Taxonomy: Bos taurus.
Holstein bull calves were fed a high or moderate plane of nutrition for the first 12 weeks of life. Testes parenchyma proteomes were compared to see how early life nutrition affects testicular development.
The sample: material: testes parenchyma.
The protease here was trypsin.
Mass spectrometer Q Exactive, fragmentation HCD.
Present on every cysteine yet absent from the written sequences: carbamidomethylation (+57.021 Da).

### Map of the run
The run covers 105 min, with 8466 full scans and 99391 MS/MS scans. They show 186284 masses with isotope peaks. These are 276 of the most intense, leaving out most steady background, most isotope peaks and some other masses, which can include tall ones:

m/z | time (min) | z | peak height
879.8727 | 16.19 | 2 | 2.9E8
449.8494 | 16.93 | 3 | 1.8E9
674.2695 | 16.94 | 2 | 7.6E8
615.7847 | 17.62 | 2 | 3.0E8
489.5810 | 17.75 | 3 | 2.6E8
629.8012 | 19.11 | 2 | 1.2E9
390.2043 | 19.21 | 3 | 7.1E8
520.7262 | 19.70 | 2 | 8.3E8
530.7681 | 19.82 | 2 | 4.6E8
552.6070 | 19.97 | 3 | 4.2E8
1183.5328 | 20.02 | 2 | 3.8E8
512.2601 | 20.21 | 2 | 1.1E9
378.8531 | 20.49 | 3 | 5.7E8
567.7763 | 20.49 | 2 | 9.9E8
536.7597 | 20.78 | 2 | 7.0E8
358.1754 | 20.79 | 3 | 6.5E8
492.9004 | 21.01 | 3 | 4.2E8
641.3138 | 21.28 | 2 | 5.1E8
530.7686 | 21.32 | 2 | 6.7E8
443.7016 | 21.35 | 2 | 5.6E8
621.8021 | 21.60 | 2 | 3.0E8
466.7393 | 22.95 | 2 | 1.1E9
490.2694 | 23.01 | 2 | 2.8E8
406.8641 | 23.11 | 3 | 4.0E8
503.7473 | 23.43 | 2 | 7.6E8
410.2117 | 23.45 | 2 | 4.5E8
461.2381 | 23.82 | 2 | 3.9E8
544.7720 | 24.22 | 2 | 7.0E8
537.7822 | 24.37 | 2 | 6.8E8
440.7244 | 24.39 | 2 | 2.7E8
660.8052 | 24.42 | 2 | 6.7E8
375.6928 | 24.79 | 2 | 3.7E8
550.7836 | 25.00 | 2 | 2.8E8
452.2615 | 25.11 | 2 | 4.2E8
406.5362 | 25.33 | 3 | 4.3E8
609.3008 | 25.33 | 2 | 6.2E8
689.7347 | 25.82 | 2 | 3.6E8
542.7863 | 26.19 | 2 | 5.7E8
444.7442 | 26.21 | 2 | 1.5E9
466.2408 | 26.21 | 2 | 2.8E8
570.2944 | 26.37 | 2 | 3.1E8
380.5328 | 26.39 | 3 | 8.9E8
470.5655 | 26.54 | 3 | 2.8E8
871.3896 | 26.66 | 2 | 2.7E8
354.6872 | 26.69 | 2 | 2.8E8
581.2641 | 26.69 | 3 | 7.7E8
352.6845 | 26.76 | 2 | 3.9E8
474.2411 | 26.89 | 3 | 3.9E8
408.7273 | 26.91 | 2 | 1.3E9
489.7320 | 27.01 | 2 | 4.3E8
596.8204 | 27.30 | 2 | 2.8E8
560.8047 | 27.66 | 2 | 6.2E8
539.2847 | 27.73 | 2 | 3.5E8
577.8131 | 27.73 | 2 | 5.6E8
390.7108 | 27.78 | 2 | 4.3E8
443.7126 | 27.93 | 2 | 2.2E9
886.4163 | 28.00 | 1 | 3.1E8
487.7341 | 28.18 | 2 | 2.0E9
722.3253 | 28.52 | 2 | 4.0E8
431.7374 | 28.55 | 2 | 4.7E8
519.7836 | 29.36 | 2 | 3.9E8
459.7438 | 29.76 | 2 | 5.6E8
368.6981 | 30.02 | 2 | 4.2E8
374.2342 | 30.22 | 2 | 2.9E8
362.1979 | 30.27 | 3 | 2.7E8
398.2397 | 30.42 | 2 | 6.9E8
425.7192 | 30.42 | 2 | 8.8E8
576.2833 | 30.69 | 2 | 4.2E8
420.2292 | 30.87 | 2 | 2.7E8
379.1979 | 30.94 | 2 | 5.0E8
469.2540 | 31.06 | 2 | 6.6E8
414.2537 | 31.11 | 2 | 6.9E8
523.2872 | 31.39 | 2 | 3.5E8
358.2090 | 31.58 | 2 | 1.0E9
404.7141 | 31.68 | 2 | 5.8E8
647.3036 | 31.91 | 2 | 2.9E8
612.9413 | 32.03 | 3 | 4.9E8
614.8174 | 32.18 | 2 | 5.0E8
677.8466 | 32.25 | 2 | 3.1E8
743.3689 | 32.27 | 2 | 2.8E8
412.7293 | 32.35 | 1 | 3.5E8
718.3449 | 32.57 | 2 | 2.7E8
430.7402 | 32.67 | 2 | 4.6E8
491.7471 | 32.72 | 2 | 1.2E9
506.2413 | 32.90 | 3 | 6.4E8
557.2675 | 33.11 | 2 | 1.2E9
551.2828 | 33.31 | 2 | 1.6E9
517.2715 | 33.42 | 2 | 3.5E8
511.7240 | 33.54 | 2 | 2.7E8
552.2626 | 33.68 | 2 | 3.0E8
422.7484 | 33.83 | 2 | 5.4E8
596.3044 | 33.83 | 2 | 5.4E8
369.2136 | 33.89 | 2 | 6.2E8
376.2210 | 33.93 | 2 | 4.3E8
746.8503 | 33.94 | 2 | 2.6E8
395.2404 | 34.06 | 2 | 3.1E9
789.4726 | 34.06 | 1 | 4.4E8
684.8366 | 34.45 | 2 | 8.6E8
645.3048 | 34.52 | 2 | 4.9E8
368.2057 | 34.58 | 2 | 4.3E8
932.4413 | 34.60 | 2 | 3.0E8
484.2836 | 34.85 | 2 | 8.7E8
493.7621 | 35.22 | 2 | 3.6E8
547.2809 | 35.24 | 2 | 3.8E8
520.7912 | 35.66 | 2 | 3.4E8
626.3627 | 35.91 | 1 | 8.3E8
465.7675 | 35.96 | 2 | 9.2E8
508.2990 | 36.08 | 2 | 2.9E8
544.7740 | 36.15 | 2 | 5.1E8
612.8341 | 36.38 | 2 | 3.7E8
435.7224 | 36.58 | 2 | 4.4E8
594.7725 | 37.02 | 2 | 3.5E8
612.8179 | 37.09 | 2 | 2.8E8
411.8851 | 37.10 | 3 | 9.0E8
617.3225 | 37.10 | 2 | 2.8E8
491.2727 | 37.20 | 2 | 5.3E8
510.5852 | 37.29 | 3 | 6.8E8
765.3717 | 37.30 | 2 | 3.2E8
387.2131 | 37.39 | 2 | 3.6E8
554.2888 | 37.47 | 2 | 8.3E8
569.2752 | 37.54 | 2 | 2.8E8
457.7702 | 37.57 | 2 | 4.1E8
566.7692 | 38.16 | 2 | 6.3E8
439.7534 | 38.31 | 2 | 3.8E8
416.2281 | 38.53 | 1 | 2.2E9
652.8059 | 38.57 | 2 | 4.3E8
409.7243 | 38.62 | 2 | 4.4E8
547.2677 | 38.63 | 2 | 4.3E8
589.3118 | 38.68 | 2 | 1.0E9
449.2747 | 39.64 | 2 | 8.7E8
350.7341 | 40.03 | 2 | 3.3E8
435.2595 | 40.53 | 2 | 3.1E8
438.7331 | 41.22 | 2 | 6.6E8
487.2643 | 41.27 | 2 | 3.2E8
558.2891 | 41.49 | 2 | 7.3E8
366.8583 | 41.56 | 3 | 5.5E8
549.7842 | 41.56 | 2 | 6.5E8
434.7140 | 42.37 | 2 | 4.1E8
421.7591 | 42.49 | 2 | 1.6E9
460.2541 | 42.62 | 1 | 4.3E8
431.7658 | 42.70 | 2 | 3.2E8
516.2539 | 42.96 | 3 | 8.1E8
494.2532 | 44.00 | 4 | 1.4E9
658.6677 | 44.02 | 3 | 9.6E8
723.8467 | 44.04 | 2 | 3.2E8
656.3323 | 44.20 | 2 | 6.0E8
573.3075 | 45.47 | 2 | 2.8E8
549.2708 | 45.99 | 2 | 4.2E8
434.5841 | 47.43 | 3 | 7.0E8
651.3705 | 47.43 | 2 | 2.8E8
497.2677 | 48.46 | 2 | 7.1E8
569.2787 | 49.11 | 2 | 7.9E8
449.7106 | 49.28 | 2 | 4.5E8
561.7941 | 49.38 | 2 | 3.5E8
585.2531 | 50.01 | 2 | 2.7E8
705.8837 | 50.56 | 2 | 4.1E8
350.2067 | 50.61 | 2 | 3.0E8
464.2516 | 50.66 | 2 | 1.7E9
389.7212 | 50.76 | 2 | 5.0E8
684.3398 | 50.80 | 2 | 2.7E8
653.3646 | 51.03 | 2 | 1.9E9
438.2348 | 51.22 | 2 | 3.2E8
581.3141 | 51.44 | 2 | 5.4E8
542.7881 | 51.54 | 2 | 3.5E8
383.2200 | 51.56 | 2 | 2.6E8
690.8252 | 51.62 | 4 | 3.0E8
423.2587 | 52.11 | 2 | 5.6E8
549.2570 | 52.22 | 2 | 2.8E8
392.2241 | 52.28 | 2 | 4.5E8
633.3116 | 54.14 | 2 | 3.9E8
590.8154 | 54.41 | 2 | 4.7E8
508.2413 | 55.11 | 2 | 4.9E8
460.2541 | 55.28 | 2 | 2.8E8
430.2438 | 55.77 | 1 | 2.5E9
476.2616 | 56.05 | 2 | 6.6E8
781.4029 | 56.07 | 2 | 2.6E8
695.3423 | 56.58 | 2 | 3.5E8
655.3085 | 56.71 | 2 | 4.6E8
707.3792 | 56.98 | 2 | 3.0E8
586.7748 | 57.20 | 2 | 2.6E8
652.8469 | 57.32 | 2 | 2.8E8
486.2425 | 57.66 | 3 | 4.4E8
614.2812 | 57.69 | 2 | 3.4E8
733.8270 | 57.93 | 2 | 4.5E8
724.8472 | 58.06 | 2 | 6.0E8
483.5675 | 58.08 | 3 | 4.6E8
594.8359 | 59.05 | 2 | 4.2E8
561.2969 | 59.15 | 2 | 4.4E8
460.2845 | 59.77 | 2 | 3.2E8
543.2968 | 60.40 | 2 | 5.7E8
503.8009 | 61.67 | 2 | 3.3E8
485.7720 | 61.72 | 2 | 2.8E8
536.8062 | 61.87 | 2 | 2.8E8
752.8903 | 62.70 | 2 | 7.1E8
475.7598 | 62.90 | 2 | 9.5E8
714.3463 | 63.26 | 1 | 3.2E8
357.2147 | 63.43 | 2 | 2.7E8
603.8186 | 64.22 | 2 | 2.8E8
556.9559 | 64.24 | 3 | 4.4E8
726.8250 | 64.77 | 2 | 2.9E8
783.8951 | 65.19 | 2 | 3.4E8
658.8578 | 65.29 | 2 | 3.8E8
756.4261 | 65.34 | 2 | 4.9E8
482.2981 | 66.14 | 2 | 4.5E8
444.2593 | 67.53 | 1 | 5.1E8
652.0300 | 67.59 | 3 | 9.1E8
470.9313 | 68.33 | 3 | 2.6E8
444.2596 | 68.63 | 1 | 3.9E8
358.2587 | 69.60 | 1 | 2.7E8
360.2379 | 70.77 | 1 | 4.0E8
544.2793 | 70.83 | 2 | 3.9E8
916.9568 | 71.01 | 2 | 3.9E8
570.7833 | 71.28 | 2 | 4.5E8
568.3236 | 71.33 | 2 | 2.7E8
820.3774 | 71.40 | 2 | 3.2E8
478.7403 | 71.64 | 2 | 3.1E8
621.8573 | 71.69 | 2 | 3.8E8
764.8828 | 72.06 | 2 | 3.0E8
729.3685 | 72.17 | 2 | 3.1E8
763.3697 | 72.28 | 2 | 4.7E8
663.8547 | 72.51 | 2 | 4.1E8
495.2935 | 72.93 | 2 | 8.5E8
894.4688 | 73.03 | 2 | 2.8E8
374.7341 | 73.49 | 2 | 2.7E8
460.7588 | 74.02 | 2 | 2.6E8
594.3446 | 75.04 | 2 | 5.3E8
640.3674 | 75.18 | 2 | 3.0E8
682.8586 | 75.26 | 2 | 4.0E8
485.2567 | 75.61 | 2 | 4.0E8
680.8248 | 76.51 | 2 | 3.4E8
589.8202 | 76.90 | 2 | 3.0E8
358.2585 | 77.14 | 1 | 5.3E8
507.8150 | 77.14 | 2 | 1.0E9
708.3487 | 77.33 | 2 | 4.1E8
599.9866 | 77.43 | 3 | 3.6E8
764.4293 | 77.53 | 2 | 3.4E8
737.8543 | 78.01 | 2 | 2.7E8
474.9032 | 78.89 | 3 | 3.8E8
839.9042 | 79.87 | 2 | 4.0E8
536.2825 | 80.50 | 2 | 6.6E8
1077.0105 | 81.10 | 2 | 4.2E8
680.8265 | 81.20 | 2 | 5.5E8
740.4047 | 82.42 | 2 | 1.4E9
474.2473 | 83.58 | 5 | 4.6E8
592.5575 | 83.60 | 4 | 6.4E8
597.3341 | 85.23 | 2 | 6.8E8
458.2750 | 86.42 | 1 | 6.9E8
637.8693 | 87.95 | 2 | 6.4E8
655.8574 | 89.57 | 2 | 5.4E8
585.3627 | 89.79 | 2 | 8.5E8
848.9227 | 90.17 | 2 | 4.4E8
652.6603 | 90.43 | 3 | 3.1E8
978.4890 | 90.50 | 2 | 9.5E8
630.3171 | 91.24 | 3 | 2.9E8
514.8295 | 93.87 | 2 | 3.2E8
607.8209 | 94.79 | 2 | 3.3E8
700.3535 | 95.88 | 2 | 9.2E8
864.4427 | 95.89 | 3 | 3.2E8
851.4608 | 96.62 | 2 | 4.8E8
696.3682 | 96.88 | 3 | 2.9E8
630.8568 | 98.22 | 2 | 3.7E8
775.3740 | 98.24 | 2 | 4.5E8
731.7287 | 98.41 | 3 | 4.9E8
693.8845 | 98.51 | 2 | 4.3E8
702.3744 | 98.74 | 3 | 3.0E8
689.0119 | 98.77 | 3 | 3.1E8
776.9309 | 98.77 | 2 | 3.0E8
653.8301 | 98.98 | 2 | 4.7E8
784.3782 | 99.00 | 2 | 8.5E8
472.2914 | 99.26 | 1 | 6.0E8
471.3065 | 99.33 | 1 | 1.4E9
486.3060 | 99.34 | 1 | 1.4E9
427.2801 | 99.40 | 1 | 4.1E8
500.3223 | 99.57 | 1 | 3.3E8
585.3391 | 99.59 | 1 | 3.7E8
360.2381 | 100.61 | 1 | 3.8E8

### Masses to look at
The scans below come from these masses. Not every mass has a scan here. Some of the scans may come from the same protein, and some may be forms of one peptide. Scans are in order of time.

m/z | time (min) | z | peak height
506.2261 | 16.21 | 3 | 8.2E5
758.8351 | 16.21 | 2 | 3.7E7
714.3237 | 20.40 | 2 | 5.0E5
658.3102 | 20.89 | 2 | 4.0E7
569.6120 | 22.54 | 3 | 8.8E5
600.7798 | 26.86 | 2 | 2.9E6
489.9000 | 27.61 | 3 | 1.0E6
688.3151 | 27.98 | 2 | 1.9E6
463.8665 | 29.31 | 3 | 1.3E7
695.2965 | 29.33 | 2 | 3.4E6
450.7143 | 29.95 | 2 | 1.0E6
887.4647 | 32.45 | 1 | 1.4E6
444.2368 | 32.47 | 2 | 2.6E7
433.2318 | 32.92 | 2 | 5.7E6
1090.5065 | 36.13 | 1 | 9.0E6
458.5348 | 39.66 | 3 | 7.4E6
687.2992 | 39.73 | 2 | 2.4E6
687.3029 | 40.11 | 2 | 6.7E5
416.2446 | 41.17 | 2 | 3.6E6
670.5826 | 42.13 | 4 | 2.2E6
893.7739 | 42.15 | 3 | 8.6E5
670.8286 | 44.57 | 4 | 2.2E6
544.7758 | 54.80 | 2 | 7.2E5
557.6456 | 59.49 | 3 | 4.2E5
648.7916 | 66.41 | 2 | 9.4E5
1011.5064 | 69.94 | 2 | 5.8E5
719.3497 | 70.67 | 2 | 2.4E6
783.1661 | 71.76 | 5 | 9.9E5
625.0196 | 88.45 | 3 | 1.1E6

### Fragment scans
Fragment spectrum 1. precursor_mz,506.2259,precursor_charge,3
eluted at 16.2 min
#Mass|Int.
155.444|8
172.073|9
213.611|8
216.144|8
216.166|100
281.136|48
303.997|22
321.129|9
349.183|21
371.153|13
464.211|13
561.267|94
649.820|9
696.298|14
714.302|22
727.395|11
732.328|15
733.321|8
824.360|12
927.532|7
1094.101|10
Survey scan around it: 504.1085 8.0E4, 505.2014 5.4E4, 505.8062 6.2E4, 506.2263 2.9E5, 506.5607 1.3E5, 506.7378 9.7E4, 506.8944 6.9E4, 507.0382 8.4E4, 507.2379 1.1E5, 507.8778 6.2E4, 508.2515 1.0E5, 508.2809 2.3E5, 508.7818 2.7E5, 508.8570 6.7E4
First choice: QQSPSGEAGNPDSSR, 90%
Protein: Starch-binding domain-containing protein 1 (STBD1, E1BAJ4)
Peak assignments: y3 = 349.183, y4 = 464.211, y5 = 561.267, y5++ = 281.136, y7 = 732.328, b7 = 714.302, b7-H2O = 696.298, b9-H2O = 824.360, GN internal = 172.073

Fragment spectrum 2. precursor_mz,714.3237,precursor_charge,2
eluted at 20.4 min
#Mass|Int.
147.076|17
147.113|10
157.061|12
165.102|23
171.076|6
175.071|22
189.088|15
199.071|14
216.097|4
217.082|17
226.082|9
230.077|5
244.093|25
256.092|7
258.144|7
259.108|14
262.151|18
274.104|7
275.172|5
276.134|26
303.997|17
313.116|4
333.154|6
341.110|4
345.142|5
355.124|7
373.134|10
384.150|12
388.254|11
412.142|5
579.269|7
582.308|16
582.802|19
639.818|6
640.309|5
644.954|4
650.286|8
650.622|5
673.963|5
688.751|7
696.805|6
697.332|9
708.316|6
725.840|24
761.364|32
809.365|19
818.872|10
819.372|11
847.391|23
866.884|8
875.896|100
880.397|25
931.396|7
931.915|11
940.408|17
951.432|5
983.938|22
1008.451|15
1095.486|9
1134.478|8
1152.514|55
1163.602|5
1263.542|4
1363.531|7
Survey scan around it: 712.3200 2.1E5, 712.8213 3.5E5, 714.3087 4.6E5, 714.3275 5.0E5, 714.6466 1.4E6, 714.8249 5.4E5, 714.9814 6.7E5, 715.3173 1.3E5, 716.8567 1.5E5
First choice: FQGSGAATETTDSR, 99%
Protein: [histone H3]-lysine(4) N-methyltransferase (SETD1A, E1BLX2)
Peak assignments: y2 = 262.151, y5 = 579.269, y6 = 708.316, y7 = 809.365, y8 = 880.397, y9 = 951.432, y10 = 1008.451, y11 = 1095.486, y12 = 1152.514, b2 = 276.134, b3 = 333.154, y13-NH3 = 1263.542, b2-NH3 = 259.108, SGA internal = 216.097

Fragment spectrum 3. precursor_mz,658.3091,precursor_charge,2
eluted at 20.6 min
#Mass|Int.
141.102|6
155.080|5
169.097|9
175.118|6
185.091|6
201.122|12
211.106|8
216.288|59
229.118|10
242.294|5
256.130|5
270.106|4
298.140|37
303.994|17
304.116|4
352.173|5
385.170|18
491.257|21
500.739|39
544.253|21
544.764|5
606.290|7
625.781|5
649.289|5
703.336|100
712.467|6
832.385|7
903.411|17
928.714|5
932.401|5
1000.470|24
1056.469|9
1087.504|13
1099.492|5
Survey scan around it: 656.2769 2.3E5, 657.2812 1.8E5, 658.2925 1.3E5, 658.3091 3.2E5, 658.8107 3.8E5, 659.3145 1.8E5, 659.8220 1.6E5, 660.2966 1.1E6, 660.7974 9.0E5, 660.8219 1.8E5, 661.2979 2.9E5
First choice: EVSPAEPDSQTR, 99%
Protein: Starch-binding domain-containing protein 1 (STBD1, E1BAJ4)
Peak assignments: y1 = 175.118, y4 = 491.257, y5 = 606.290, y6 = 703.336, y6++ = 352.173, y7 = 832.385, y8 = 903.411, y9 = 1000.470, y9++ = 500.739, y10 = 1087.504, y10++ = 544.253, b2 = 229.118, b2-H2O = 211.106, b3-H2O = 298.140, a2 = 201.122, PA-CO internal = 141.102, PA internal = 169.097, SP internal = 185.091, SPA internal = 256.130, SPAE internal = 385.170

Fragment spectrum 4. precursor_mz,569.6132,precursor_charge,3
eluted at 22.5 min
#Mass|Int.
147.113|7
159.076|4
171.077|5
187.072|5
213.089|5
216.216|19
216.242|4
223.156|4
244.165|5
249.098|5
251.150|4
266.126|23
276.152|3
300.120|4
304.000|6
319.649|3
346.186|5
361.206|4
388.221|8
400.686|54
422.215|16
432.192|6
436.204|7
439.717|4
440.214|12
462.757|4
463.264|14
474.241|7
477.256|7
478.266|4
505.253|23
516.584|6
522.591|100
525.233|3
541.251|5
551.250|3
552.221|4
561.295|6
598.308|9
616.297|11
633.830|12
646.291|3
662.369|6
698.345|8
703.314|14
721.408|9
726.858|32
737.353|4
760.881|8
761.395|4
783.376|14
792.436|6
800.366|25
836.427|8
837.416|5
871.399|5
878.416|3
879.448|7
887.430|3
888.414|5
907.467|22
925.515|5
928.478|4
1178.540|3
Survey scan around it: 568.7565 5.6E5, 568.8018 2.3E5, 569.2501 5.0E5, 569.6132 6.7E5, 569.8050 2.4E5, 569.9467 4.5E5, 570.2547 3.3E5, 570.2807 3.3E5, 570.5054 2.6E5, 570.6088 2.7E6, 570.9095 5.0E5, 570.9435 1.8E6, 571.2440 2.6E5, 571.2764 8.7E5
First choice: DAPPREAVAPGGDQGGGR, 90%
Protein: Starch-binding domain-containing protein 1 (STBD1, E1BAJ4)
Peak assignments: y4 = 346.186, y5 = 474.241, y7 = 646.291, y8 = 703.314, y9 = 800.366, y9++ = 400.686, y10 = 871.399, y10++ = 436.204, y16++ = 760.881, b2 = 187.072, b7 = 737.353, b8 = 836.427, b9 = 907.467, a2 = 159.076

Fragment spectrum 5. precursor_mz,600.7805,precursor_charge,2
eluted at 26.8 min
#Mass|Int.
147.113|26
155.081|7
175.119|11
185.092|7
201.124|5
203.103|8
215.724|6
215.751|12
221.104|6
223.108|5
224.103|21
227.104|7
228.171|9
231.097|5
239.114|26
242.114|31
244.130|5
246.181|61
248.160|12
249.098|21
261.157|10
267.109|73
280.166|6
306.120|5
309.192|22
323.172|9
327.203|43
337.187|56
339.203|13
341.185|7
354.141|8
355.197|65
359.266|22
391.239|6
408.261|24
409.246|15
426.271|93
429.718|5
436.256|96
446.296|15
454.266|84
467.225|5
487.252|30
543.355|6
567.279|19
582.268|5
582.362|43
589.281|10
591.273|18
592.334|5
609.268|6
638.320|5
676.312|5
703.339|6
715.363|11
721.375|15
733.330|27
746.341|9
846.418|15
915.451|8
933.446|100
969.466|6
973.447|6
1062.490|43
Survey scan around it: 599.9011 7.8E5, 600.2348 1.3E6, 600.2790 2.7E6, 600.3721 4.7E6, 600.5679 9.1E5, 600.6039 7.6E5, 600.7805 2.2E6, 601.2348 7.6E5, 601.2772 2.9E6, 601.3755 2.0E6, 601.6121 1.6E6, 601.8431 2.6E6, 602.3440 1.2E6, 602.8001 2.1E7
First choice: HESLGSPMGER picked at isotope +1, 99%
Protein: Starch-binding domain-containing protein 1 (STBD1, E1BAJ4)
Peak assignments: y1 = 175.119, y5 = 589.281, y6 = 676.312, y7 = 733.330, y8 = 846.418, y9 = 933.446, y10 = 1062.490, b2 = 267.109, b3 = 354.141, b4 = 467.225, b2-H2O = 249.098, a2 = 239.114, precursor-H2O++ = 591.273, GSP-H2O internal = 224.103, GSP internal = 242.114, LGSP internal = 355.197

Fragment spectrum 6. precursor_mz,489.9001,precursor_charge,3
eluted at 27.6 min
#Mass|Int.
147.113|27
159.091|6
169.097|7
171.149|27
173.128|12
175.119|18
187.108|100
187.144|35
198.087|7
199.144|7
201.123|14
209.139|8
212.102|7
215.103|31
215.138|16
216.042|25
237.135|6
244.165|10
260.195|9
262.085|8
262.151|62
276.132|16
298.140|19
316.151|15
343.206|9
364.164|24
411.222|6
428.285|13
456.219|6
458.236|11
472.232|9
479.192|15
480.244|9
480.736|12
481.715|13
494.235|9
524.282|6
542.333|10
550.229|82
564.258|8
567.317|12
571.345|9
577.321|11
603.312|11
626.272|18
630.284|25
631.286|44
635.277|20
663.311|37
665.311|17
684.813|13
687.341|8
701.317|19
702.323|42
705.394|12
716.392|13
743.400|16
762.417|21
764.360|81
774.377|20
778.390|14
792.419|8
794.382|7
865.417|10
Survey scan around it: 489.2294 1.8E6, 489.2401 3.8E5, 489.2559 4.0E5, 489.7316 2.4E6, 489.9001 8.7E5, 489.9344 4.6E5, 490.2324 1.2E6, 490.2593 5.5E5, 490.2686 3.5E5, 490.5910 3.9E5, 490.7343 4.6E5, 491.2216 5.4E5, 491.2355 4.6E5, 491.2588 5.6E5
First choice: VVEDNHSYYVSR, 99%
Protein: Plexin domain containing 1 (PLXDC1, A0AAF6DMC5)
Peak assignments: y1 = 175.119, y2 = 262.151, y4 = 524.282, y5 = 687.341, y6 = 774.377, y7++ = 456.219, y10++ = 635.277, y11++ = 684.813, b2 = 199.144, y3-H2O = 343.206, y10-H2O++ = 626.272, a2 = 171.149
Likely co-fragmented peptide: DVTIADCGK [z=2] - y1 = 147.113, b2 = 215.103, b3 = 316.151, y3 = 364.164, y4 = 479.192, y5 = 550.229, y6 = 663.311, y7 = 764.360

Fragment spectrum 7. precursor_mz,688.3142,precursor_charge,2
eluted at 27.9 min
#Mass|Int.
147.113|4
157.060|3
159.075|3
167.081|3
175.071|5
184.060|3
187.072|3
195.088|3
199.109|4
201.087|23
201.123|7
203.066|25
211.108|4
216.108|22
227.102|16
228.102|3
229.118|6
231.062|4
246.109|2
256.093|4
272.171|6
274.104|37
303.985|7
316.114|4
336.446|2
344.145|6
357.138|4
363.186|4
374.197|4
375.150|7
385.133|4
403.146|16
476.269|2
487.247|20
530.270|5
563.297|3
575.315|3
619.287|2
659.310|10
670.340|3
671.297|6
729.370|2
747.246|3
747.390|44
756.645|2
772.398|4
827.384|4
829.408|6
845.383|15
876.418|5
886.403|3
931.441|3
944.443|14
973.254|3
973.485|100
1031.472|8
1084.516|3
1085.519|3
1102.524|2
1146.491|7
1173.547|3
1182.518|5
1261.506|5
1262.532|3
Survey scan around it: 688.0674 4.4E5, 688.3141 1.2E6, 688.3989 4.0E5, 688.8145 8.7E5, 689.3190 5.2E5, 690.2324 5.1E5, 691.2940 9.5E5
First choice: SDAEPEPSSLSEK, 99%
Protein: Signal-induced proliferation-associated protein 1 (SIPA1, A0AAA9TDI5)
Peak assignments: y1 = 147.113, y3 = 363.186, y4 = 476.269, y5 = 563.297, y7 = 747.390, y7++ = 374.197, y8 = 876.418, y9 = 973.485, y9++ = 487.247, y10 = 1102.524, y11 = 1173.547, b2 = 203.066, b3 = 274.104, b4 = 403.146, y7-H2O = 729.370, y10-H2O = 1084.516, b3-H2O = 256.093, b4-H2O = 385.133, a2 = 175.071, a3 = 246.109, a4 = 375.150, DA-CO internal = 159.075, DA internal = 187.072, EP-CO internal = 199.109, AE internal = 201.087, SL internal = 201.123, EP internal = 227.102, DAE internal = 316.114, y10-H2O iso1 = 1085.519

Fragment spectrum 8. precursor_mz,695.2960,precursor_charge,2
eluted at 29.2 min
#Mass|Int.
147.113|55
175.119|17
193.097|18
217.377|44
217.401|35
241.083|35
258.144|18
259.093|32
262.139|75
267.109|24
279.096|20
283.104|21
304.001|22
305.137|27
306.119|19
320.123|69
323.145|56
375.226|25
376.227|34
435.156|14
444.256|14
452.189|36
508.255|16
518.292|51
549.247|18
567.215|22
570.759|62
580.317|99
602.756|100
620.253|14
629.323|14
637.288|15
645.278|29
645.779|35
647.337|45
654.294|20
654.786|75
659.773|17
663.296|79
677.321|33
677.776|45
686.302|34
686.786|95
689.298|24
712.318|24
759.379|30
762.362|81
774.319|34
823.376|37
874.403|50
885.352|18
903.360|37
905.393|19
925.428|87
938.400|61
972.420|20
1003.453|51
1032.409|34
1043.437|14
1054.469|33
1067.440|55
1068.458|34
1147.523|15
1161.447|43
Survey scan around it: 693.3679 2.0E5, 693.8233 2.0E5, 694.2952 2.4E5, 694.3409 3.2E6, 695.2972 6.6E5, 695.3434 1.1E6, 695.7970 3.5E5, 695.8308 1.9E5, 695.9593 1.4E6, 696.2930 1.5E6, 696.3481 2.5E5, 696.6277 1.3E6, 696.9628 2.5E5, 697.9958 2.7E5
First choice: ANHEDWEM(ox)VSR, 99%
Protein: Starch-binding domain-containing protein 1 (STBD1, E1BAJ4)
Peak assignments: y1 = 175.119, y4 = 508.255, y5 = 637.288, y6 = 823.376, y7 = 938.400, y8 = 1067.440, y9++ = 602.756, y10++ = 659.773, b3 = 323.145, b4 = 452.189, b5 = 567.215, y4-CH4SO = 444.256, y6-CH4SO = 759.379, y7-CH4SO = 874.403, y8-CH4SO = 1003.453, y9-CH4SO++ = 570.759, b3-H2O = 305.137, b3-NH3 = 306.119, b4-NH3 = 435.156, precursor-CH4SO++ = 663.296, precursor-NH3++ = 686.786
Likely co-fragmented peptide: KEEEEEEEEYDEGSNLK [z=3] - y1 = 147.113, b2 = 258.144, y5 = 518.292, y6 = 647.337, y7 = 762.362, b6 = 774.319, b7 = 903.360, y8 = 925.428, y9 = 1054.469, b9 = 1161.447

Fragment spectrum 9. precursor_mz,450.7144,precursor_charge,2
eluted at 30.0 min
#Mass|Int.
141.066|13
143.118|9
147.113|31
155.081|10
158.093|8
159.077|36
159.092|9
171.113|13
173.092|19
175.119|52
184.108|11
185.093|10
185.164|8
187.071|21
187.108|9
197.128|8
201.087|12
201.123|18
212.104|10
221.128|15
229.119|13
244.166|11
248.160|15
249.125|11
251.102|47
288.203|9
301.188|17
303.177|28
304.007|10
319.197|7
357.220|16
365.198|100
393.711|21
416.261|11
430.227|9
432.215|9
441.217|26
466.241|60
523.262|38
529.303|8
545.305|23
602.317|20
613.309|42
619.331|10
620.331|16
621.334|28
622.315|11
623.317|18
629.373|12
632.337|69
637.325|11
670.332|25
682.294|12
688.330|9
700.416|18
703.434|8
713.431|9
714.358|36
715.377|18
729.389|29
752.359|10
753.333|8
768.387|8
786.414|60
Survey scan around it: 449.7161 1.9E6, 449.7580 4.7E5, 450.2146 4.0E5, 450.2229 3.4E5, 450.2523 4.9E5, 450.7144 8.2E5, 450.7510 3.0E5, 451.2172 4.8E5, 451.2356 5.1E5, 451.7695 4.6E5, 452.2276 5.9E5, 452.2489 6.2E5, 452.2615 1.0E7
First choice: DATFYQR, 99%
Protein: Protein KRI1 homolog (KRI1, Q0V8M0)
Peak assignments: y1 = 175.119, y2 = 303.177, y3 = 466.241, y4 = 613.309, y5 = 714.358, b2 = 187.071, y1-NH3 = 158.093, a2 = 159.077

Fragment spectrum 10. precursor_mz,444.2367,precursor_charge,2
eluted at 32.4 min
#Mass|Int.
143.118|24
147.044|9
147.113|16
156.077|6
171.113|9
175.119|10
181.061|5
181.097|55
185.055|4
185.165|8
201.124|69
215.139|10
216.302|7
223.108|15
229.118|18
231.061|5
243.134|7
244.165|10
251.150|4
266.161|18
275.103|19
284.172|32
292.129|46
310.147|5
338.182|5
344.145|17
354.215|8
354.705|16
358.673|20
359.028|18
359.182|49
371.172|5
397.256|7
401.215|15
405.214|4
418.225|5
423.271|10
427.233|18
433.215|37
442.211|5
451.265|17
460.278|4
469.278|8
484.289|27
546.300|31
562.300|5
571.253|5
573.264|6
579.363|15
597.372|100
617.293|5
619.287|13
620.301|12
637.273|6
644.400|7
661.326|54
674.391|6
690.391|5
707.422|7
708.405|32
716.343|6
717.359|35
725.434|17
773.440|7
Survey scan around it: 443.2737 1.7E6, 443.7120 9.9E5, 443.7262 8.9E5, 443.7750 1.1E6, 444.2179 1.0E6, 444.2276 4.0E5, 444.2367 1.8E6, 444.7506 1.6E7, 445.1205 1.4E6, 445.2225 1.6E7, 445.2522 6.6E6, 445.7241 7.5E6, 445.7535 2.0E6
First choice: AVPCLAEK, 90%
Protein: Starch-binding domain-containing protein 1 (STBD1, E1BAJ4)
Peak assignments: y1 = 147.113, y4 = 460.278, y5 = 620.301, y6 = 717.359, y6++ = 359.182, b2 = 171.113, a2 = 143.118
Likely co-fragmented peptide: YQLSIHK [z=2] - y2 = 284.172, b2 = 292.129, y3 = 397.256, b3 = 405.214, y4 = 484.289, y5 = 597.372, y6 = 725.434

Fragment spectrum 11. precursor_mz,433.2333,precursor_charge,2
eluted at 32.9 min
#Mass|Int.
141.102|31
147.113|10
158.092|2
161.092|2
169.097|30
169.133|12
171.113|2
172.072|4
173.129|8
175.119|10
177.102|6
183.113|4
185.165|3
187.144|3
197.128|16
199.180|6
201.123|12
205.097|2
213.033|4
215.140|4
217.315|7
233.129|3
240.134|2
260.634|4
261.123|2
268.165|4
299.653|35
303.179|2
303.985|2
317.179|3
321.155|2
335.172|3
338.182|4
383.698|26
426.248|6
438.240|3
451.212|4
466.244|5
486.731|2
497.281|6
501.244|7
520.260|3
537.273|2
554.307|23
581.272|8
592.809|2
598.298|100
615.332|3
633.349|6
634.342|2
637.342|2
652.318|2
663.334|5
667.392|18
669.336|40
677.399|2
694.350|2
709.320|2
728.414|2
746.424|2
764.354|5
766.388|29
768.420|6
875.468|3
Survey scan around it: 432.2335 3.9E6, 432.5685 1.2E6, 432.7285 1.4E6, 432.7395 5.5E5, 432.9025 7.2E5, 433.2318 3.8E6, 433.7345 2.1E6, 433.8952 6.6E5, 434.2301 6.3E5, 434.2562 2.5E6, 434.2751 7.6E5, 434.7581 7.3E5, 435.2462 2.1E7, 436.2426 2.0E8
First choice: VPAPYYR, 99%
Protein: single-stranded DNA cytosine deaminase (APOBEC3H, F1MP61)
Peak assignments: y1 = 175.119, y2 = 338.182, y3 = 501.244, y4 = 598.298, y4++ = 299.653, y5 = 669.336, y5++ = 335.172, y6 = 766.388, y6++ = 383.698, b2 = 197.128, b3 = 268.165, y1-NH3 = 158.092, y2-NH3 = 321.155, y4-NH3 = 581.272, a2 = 169.133, PA-CO internal = 141.102, PA internal = 169.097, PY-CO internal = 233.129, PY internal = 261.123

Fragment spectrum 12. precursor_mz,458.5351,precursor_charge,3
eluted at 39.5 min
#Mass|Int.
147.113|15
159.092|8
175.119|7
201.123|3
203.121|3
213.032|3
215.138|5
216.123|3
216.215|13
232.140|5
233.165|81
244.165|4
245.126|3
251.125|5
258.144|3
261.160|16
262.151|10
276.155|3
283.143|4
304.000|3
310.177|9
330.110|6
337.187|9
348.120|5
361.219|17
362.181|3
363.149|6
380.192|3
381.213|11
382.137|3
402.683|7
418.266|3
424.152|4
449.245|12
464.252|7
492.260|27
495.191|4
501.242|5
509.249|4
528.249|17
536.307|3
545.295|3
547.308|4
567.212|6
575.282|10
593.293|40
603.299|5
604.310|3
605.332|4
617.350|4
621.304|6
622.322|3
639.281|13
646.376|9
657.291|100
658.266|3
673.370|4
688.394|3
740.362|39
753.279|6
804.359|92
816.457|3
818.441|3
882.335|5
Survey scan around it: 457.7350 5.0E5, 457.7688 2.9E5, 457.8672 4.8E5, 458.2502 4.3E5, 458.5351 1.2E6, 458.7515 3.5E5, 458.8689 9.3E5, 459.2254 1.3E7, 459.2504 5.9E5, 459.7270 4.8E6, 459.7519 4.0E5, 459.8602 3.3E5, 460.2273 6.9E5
Compared with scan 8, this peptide measures about 15.99 Da lighter. The peaks in common include that scan's b5 and y1. Shifted by that mass: scan 8's y4 to 492.260, y5 to 621.304.
First choice: ANHEDWEMVSR, 90%
Protein: Starch-binding domain-containing protein 1 (STBD1, E1BAJ4)
Peak assignments: y1 = 175.119, y2 = 262.151, y3 = 361.219, y4 = 492.260, y5 = 621.304, b5 = 567.212, b7 = 882.335, y2-NH3 = 245.126, y5-H2O = 603.299, imm(W) = 159.092
Likely co-fragmented peptide: LFEM(ox)AYK [z=2] - y1 = 147.113, b2 = 261.160, y2 = 310.177, y3 = 381.213, y4 = 528.249, y5 = 657.291, y6 = 804.359

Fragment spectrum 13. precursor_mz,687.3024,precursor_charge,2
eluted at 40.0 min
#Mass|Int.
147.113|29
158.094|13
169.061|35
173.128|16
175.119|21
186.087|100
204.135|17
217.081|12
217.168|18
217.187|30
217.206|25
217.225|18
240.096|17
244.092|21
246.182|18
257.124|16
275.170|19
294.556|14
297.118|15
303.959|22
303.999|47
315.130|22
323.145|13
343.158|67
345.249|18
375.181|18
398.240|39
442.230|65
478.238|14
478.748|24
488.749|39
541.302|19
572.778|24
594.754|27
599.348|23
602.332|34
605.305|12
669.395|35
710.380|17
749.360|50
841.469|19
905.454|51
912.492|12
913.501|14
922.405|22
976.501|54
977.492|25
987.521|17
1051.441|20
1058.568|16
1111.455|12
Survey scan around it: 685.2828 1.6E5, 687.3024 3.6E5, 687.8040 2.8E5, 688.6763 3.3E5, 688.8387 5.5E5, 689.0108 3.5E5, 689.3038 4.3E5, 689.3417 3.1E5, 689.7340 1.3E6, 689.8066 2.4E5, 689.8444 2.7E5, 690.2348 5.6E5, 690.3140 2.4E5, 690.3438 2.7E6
Compared with scan 8, the neutral mass is about 15.99 Da lighter. Recurring here: scan 8's b3 and y1. Shifted by that mass, divided by the ion's charge: that scan's y7 to 922.405, y8 to 1051.441, y9++ to 594.754.
First choice: ANHEDWEMVSR, 90%
Protein: Starch-binding domain-containing protein 1 (STBD1, E1BAJ4)
Peak assignments: y1 = 175.119, y7 = 922.405, y8 = 1051.441, y9++ = 594.754, b2 = 186.087, b3 = 323.145, b2-NH3 = 169.061, a2 = 158.094
Likely co-fragmented peptide: NAEAM(ox)LQGPGLAGK [z=2] - y1 = 147.113, y2 = 204.135, y3 = 275.170, b3 = 315.130, y7 = 599.348, y10 = 987.521, y11 = 1058.568

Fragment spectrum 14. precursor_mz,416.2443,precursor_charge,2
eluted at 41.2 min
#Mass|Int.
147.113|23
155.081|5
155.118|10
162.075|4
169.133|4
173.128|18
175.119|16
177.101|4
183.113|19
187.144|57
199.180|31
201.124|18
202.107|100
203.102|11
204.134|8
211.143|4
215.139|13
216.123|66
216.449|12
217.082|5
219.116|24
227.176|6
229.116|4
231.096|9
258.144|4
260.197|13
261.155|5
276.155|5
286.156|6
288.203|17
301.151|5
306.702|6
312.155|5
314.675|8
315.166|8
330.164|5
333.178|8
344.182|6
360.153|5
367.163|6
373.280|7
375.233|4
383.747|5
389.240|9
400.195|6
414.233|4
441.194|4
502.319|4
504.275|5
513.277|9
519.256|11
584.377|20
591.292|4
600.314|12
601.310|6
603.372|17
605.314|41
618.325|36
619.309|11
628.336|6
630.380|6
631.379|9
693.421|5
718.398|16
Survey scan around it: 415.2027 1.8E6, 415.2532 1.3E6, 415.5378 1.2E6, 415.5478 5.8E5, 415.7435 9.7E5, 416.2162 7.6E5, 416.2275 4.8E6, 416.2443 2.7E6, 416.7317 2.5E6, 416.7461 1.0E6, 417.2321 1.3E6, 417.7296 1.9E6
First choice: ISEIELK, 90%
Protein: Serine/arginine-rich splicing factor 9 (SRSF9, A4FUC6)
Peak assignments: y1 = 147.113, y2 = 260.197, y3 = 389.240, y4 = 502.319, y6 = 718.398, b2 = 201.124, b3 = 330.164, b2-H2O = 183.113, b3-H2O = 312.155, a2 = 173.128

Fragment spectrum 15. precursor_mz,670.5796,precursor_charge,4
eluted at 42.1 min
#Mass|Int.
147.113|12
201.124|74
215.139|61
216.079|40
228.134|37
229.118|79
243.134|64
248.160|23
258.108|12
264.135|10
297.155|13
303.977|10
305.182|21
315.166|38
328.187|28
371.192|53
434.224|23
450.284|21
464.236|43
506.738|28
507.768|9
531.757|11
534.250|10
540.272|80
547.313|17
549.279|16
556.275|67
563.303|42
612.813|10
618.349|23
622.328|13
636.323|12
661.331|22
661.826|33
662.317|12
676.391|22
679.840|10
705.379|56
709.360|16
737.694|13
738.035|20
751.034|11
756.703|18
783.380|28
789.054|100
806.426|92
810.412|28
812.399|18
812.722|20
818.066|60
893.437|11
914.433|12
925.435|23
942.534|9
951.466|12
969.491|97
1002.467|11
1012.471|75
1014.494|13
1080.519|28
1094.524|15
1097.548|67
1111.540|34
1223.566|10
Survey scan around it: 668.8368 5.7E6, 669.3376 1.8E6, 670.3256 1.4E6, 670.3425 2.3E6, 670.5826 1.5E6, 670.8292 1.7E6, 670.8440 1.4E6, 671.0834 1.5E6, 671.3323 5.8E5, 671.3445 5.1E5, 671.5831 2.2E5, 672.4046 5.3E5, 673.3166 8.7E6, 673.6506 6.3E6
First choice: GGLSPGPSAKPEHLQESNGCLVSETK, 99%
Protein: Starch-binding domain-containing protein 1 (STBD1, E1BAJ4)
Peak assignments: y1 = 147.113, y2 = 248.160, y4 = 464.236, y5 = 563.303, y6 = 676.391, y8 = 893.437, y10 = 1094.524, y11 = 1223.566, y16++ = 914.433, y20+++ = 737.694, y21+++ = 756.703, y22+++ = 789.054, y23+++ = 818.066, b3 = 228.134, b4 = 315.166, b20++ = 1002.467, b4-H2O = 297.155, y20+++ iso1 = 738.035
Likely co-fragmented peptide: LEQYTSAIEGTK [z=2] - b2 = 243.134, y3 = 305.182, b3 = 371.192, y4 = 434.224, y5 = 547.313, y6 = 618.349, y7 = 705.379, y8 = 806.426, y9 = 969.491, y10 = 1097.548

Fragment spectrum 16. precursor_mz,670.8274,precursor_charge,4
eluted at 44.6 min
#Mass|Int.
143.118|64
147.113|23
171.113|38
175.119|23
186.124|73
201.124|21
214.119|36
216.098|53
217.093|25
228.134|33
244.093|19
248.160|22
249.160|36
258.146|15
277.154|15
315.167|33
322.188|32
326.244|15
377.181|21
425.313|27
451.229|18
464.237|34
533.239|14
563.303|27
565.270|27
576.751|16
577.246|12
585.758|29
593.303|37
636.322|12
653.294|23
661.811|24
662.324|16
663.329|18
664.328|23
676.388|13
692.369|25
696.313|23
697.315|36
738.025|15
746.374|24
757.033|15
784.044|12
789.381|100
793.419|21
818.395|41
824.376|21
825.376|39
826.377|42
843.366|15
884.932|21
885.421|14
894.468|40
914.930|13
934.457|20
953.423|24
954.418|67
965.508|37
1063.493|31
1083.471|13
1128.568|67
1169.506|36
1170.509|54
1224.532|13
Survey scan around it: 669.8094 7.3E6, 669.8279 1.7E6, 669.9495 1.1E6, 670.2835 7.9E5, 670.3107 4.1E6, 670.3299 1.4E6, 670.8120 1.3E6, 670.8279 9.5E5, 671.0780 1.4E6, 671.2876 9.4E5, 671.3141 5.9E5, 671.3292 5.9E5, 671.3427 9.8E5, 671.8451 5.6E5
Compared with scan 15, the neutral mass is about 0.99 Da heavier. The peaks in common include scan 15's b3, b4, y1, y2, y4, y5 and y6. Moved by the same mass, divided by the ion's charge: scan 15's y11 to 1224.532, y16++ to 914.930, y20+++ to 738.025, y21+++ to 757.033, y22+++ to 789.381.
First choice: GGLSPGPSAKPEHLQESN(deam)GCLVSETK, 70%; else GGLSPGPSAKPEHLQ(deam)ESNGCLVSETK, 5%; else something else, 25%
These differ only in where the modification sits.
Protein: Starch-binding domain-containing protein 1 (STBD1, E1BAJ4), if the peptide is right
Peak assignments (best match): y1 = 147.113, y2 = 248.160, y4 = 464.237, y5 = 563.303, y6 = 676.388, y11 = 1224.532, y16++ = 914.930, y20+++ = 738.025, y21+++ = 757.033, y22+++ = 789.381, y23+++ = 818.395, b3 = 228.134, b4 = 315.167, b6-H2O = 451.229, b18-H2O++ = 885.421, GLS internal = 258.146

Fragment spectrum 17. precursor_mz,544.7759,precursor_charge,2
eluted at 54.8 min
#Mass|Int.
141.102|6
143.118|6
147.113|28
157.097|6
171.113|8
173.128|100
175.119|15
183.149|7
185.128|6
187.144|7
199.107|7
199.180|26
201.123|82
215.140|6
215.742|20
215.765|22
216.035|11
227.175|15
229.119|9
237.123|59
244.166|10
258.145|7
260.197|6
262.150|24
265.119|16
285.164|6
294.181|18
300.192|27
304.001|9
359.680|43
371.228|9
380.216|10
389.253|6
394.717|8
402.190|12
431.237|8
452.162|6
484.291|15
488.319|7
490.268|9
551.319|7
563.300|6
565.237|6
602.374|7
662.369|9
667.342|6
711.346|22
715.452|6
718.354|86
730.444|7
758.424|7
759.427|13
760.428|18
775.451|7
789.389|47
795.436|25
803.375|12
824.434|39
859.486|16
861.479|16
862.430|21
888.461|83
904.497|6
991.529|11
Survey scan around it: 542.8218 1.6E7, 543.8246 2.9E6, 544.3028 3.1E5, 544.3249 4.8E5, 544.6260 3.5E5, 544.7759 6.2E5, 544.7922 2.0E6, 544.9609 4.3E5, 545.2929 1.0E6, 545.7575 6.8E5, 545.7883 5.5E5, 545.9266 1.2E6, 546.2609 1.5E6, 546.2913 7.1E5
First choice: TYLCYQLK, 99%
Protein: single-stranded DNA cytosine deaminase (APOBEC3H, F1MP61)
Peak assignments: y1 = 147.113, y2 = 260.197, y4 = 551.319, y5 = 711.346, y6 = 824.434, b2 = 265.119, y3-NH3 = 371.228, a2 = 237.123
Likely co-fragmented peptide: TVVAPMLDSR [z=2] - y1 = 175.119, b2 = 201.123, y2 = 262.150, b3 = 300.192, y6 = 718.354, y7 = 789.389, y8 = 888.461

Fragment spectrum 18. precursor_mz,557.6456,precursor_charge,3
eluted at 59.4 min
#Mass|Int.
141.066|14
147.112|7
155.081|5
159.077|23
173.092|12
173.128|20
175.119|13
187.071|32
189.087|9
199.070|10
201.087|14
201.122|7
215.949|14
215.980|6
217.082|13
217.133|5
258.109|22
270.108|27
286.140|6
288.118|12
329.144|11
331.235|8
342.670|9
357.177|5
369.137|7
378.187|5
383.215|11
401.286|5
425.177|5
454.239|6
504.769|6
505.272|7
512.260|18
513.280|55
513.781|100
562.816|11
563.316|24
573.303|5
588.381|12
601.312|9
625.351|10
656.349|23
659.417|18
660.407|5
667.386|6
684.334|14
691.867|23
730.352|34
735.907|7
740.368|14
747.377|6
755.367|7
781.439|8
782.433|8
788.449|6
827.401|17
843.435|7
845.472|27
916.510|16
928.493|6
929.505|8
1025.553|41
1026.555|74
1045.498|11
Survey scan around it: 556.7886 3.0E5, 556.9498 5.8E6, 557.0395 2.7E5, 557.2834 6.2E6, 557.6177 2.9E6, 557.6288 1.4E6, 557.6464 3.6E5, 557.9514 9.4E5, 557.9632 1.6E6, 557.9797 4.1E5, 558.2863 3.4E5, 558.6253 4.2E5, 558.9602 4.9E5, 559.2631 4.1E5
First choice: unassigned

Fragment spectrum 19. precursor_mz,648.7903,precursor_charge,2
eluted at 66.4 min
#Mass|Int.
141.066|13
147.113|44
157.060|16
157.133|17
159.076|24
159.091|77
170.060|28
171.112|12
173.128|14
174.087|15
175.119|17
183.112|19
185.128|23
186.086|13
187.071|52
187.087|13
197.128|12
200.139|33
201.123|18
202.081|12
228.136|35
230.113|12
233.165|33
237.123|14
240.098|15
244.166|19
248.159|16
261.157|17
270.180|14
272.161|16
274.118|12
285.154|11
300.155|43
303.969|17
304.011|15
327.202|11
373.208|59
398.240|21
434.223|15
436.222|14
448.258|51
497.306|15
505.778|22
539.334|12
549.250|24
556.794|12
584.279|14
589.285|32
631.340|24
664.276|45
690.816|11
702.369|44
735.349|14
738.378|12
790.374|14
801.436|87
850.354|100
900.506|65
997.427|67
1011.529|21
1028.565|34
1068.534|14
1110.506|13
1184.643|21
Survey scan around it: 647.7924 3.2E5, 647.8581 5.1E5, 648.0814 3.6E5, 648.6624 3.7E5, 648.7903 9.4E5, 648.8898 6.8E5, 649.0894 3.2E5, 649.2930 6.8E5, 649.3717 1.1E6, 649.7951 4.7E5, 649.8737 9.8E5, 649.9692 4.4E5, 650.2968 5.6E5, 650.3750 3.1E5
First choice: GELFWDDGETK, 99%
Protein: Maltase-glucoamylase (MGAM, A0ABI0NWJ5)
Peak assignments: y1 = 147.113, y2 = 248.159, y4 = 434.223, y5 = 549.250, y6 = 664.276, y7 = 850.354, y8 = 997.427, y9 = 1110.506, b2 = 187.071, b3 = 300.155, a2 = 159.076, a3 = 272.161, imm(W) = 159.091
Likely co-fragmented peptide: LGVQVVITDPEK [z=2] - b2 = 171.112, b3 = 270.180, y3 = 373.208, b4 = 398.240, b5 = 497.306, y5 = 589.285, y6 = 702.369, y7 = 801.436, y8 = 900.506, y9 = 1028.565, y11 = 1184.643

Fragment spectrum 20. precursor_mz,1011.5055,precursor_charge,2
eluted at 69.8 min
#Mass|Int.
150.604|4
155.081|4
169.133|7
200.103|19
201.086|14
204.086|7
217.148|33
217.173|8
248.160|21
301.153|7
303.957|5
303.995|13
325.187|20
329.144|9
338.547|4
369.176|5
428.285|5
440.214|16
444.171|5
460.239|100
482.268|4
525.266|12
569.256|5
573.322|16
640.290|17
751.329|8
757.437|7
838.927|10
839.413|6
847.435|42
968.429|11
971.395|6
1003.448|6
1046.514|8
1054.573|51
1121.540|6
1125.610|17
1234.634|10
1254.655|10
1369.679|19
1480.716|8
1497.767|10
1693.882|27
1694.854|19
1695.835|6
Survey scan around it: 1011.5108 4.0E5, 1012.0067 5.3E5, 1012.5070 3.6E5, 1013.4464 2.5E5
First choice: GAAEPVQDEAPAEALLPDTK, 99%
Protein: Signal-induced proliferation-associated protein 1 (SIPA1, A0AAA9TDI5)
Peak assignments: y2 = 248.160, y4 = 460.239, y5 = 573.322, y7 = 757.437, y10 = 1054.573, y11 = 1125.610, y12 = 1254.655, y13 = 1369.679, y16++ = 847.435, b3 = 200.103, b4 = 329.144, b6 = 525.266, b10 = 968.429, y14-NH3 = 1480.716, y16-NH3++ = 838.927, b8-NH3 = 751.329, a4 = 301.153, AE internal = 201.086, PVQ internal = 325.187, AAEP internal = 369.176, PVQD internal = 440.214, QDEA internal = 444.171, PVQDE internal = 569.256, PVQDEA internal = 640.290

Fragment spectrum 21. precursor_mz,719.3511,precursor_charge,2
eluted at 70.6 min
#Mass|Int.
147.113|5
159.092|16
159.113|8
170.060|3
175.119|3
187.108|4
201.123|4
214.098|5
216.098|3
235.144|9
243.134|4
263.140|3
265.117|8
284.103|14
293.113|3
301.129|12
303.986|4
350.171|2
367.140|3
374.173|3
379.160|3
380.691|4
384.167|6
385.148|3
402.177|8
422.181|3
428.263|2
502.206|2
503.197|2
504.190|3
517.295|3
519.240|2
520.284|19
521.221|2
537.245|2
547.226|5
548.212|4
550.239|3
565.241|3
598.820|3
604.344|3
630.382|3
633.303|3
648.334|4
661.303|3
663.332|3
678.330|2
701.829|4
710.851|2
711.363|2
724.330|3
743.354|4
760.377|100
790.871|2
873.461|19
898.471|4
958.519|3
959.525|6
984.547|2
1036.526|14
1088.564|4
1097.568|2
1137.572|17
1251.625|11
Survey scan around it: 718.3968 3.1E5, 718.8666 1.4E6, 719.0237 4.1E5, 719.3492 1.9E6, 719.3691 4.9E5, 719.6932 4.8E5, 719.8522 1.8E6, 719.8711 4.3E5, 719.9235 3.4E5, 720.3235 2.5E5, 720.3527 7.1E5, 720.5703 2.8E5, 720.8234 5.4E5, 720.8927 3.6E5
First choice: WNTYIPLQCSR, 99%
Protein: Starch-binding domain-containing protein 1 (STBD1, E1BAJ4)
Peak assignments: y1 = 175.119, y3 = 422.181, y4 = 550.239, y5 = 663.332, y6 = 760.377, y6++ = 380.691, y7 = 873.461, y8 = 1036.526, y9 = 1137.572, y10 = 1251.625, b2 = 301.129, b3 = 402.177, b4 = 565.241, b5 = 678.330, y6-NH3 = 743.354, b2-NH3 = 284.103, b3-H2O = 384.167, b3-NH3 = 385.148, b4-H2O = 547.226, b4-NH3 = 548.212, b5-NH3 = 661.303, a4 = 537.245, NT internal = 216.098, TY internal = 265.117, NTY internal = 379.160, imm(W) = 159.092
Likely co-fragmented peptide: SVYENDVLEQLK [z=2] - y1 = 147.113, b2 = 187.108, b3 = 350.171, y4 = 517.295, y5 = 630.382, y8 = 958.519

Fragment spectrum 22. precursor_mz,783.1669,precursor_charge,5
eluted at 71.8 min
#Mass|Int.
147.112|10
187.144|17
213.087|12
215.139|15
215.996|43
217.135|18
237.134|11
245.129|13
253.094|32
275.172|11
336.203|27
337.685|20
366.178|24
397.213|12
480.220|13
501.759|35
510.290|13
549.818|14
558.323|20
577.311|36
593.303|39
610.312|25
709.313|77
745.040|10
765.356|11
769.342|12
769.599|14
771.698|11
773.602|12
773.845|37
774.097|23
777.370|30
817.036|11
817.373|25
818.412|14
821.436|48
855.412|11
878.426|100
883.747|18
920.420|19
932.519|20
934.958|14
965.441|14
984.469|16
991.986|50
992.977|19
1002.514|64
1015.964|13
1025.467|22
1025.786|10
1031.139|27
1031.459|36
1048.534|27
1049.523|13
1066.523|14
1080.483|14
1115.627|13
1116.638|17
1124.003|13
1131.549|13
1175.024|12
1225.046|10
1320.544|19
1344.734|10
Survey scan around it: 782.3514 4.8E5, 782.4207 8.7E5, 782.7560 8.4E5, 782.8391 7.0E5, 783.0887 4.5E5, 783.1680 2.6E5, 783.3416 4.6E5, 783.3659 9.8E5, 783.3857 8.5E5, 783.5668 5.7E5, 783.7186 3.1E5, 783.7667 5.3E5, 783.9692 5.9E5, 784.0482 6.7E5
First choice: VHVPSGPFPDTESLTTSETGN(deam)SDISRHESLGSPMGER, 35%; else something else, 65%
Protein: Starch-binding domain-containing protein 1 (STBD1, E1BAJ4), if the peptide is right
Peak assignments: y18++ = 965.441, y19++ = 1015.964, y20++ = 1080.483, y21++ = 1124.003, y23++ = 1225.046, y23+++ = 817.036, y25+++ = 883.747, y29+++ = 1031.139, b2 = 237.134, b3 = 336.203, b4++ = 217.135, b6 = 577.311, b7++ = 337.685, b8 = 821.436, b19++ = 991.986, y23+++ iso1 = 817.373

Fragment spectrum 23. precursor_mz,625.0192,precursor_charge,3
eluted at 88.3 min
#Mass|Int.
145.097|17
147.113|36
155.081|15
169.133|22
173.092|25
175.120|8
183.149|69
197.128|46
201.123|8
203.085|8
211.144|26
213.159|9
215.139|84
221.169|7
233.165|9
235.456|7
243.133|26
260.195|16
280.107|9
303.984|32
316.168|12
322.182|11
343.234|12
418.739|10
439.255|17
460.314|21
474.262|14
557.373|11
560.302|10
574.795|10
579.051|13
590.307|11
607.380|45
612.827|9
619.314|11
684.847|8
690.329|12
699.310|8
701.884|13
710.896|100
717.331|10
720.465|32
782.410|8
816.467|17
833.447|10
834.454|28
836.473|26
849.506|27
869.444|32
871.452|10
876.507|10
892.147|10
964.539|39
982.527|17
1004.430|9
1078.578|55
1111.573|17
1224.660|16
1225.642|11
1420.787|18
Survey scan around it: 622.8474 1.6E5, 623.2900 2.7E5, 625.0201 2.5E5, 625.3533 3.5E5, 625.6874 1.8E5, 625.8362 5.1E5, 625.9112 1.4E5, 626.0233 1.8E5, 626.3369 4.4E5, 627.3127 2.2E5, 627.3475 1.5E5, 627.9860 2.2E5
First choice: EIPIPVLEISSSQHPVK, 99%
Protein: Plexin domain containing 1 (PLXDC1, A0AAF6DMC5)
Peak assignments: y1 = 147.113, y3 = 343.234, y7 = 782.410, y8 = 869.444, y9 = 982.527, y10 = 1111.573, y11 = 1224.660, y11++ = 612.827, y13 = 1420.787, y13++ = 710.896, b2 = 243.133, y13-H2O++ = 701.884, b3-H2O = 322.182, a2 = 215.139, PVLE internal = 439.255
Likely co-fragmented peptide: ATNDEIFSILK [z=2] - b2 = 173.092, y2 = 260.195, y4 = 460.314, y5 = 607.380, y6 = 720.465, y7 = 849.506, y8 = 964.539, y9 = 1078.578

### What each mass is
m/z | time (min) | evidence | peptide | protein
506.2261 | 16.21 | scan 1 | QQSPSGEAGNPDSSR | STBD1
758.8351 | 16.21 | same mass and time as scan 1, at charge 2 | QQSPSGEAGNPDSSR | STBD1
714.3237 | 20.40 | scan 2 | FQGSGAATETTDSR | SETD1A
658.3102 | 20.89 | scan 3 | EVSPAEPDSQTR | STBD1
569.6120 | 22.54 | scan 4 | DAPPREAVAPGGDQGGGR | STBD1
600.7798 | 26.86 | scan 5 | HESLGSPMGER picked at isotope +1 | STBD1
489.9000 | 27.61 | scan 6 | VVEDNHSYYVSR | PLXDC1
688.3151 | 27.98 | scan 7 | SDAEPEPSSLSEK | SIPA1
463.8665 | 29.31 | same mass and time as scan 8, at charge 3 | ANHEDWEM(ox)VSR | STBD1
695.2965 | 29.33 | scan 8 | ANHEDWEM(ox)VSR | STBD1
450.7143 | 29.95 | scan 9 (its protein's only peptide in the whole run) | DATFYQR | KRI1 (rests on one peptide)
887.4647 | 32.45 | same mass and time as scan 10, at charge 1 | AVPCLAEK | STBD1
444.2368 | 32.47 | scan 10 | AVPCLAEK | STBD1
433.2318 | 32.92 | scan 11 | VPAPYYR | APOBEC3H
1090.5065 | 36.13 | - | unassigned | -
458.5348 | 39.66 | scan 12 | ANHEDWEMVSR | STBD1
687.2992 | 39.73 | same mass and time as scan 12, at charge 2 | ANHEDWEMVSR | STBD1
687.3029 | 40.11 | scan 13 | ANHEDWEMVSR | STBD1
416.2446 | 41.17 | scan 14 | ISEIELK | SRSF9
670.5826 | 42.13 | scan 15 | GGLSPGPSAKPEHLQESNGCLVSETK | STBD1
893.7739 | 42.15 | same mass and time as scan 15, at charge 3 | GGLSPGPSAKPEHLQESNGCLVSETK | STBD1
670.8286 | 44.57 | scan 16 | GGLSPGPSAKPEHLQESN(deam)GCLVSETK (uncertain) | STBD1, if the peptide is right
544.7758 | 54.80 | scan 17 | TYLCYQLK | APOBEC3H
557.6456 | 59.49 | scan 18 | unassigned | -
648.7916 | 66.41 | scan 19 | GELFWDDGETK | MGAM
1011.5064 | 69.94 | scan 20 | GAAEPVQDEAPAEALLPDTK | SIPA1
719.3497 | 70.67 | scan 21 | WNTYIPLQCSR | STBD1
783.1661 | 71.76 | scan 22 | VHVPSGPFPDTESLTTSETGN(deam)SDISRHESLGSPMGER (only a guess) | STBD1, if the peptide is right
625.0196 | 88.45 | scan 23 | EIPIPVLEISSSQHPVK | PLXDC1

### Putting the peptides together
- Scans 1, 3, 4, 5, 8, 10, 12, 13, 15 and 21: 8 peptides of Starch-binding domain-containing protein 1 (STBD1, E1BAJ4). These scans cover residues 37-80, 92-106, 133-143, 155-162, 175-197 and 269-279 of its 334 residues. Scans 16 and 22 may belong here too.
- Scans 6 and 23: 2 peptides of Plexin domain containing 1 (PLXDC1, A0AAF6DMC5). These scans cover residues 264-275 and 417-433 of its 680 residues.
- Scans 7 and 20: 2 peptides of Signal-induced proliferation-associated protein 1 (SIPA1, A0AAA9TDI5). These scans cover residues 826-845 and 1005-1017 of its 1082 residues.
- Scans 11 and 17: 2 peptides of single-stranded DNA cytosine deaminase (APOBEC3H, F1MP61). These scans cover residues 223-229 and 232-239 of its 384 residues.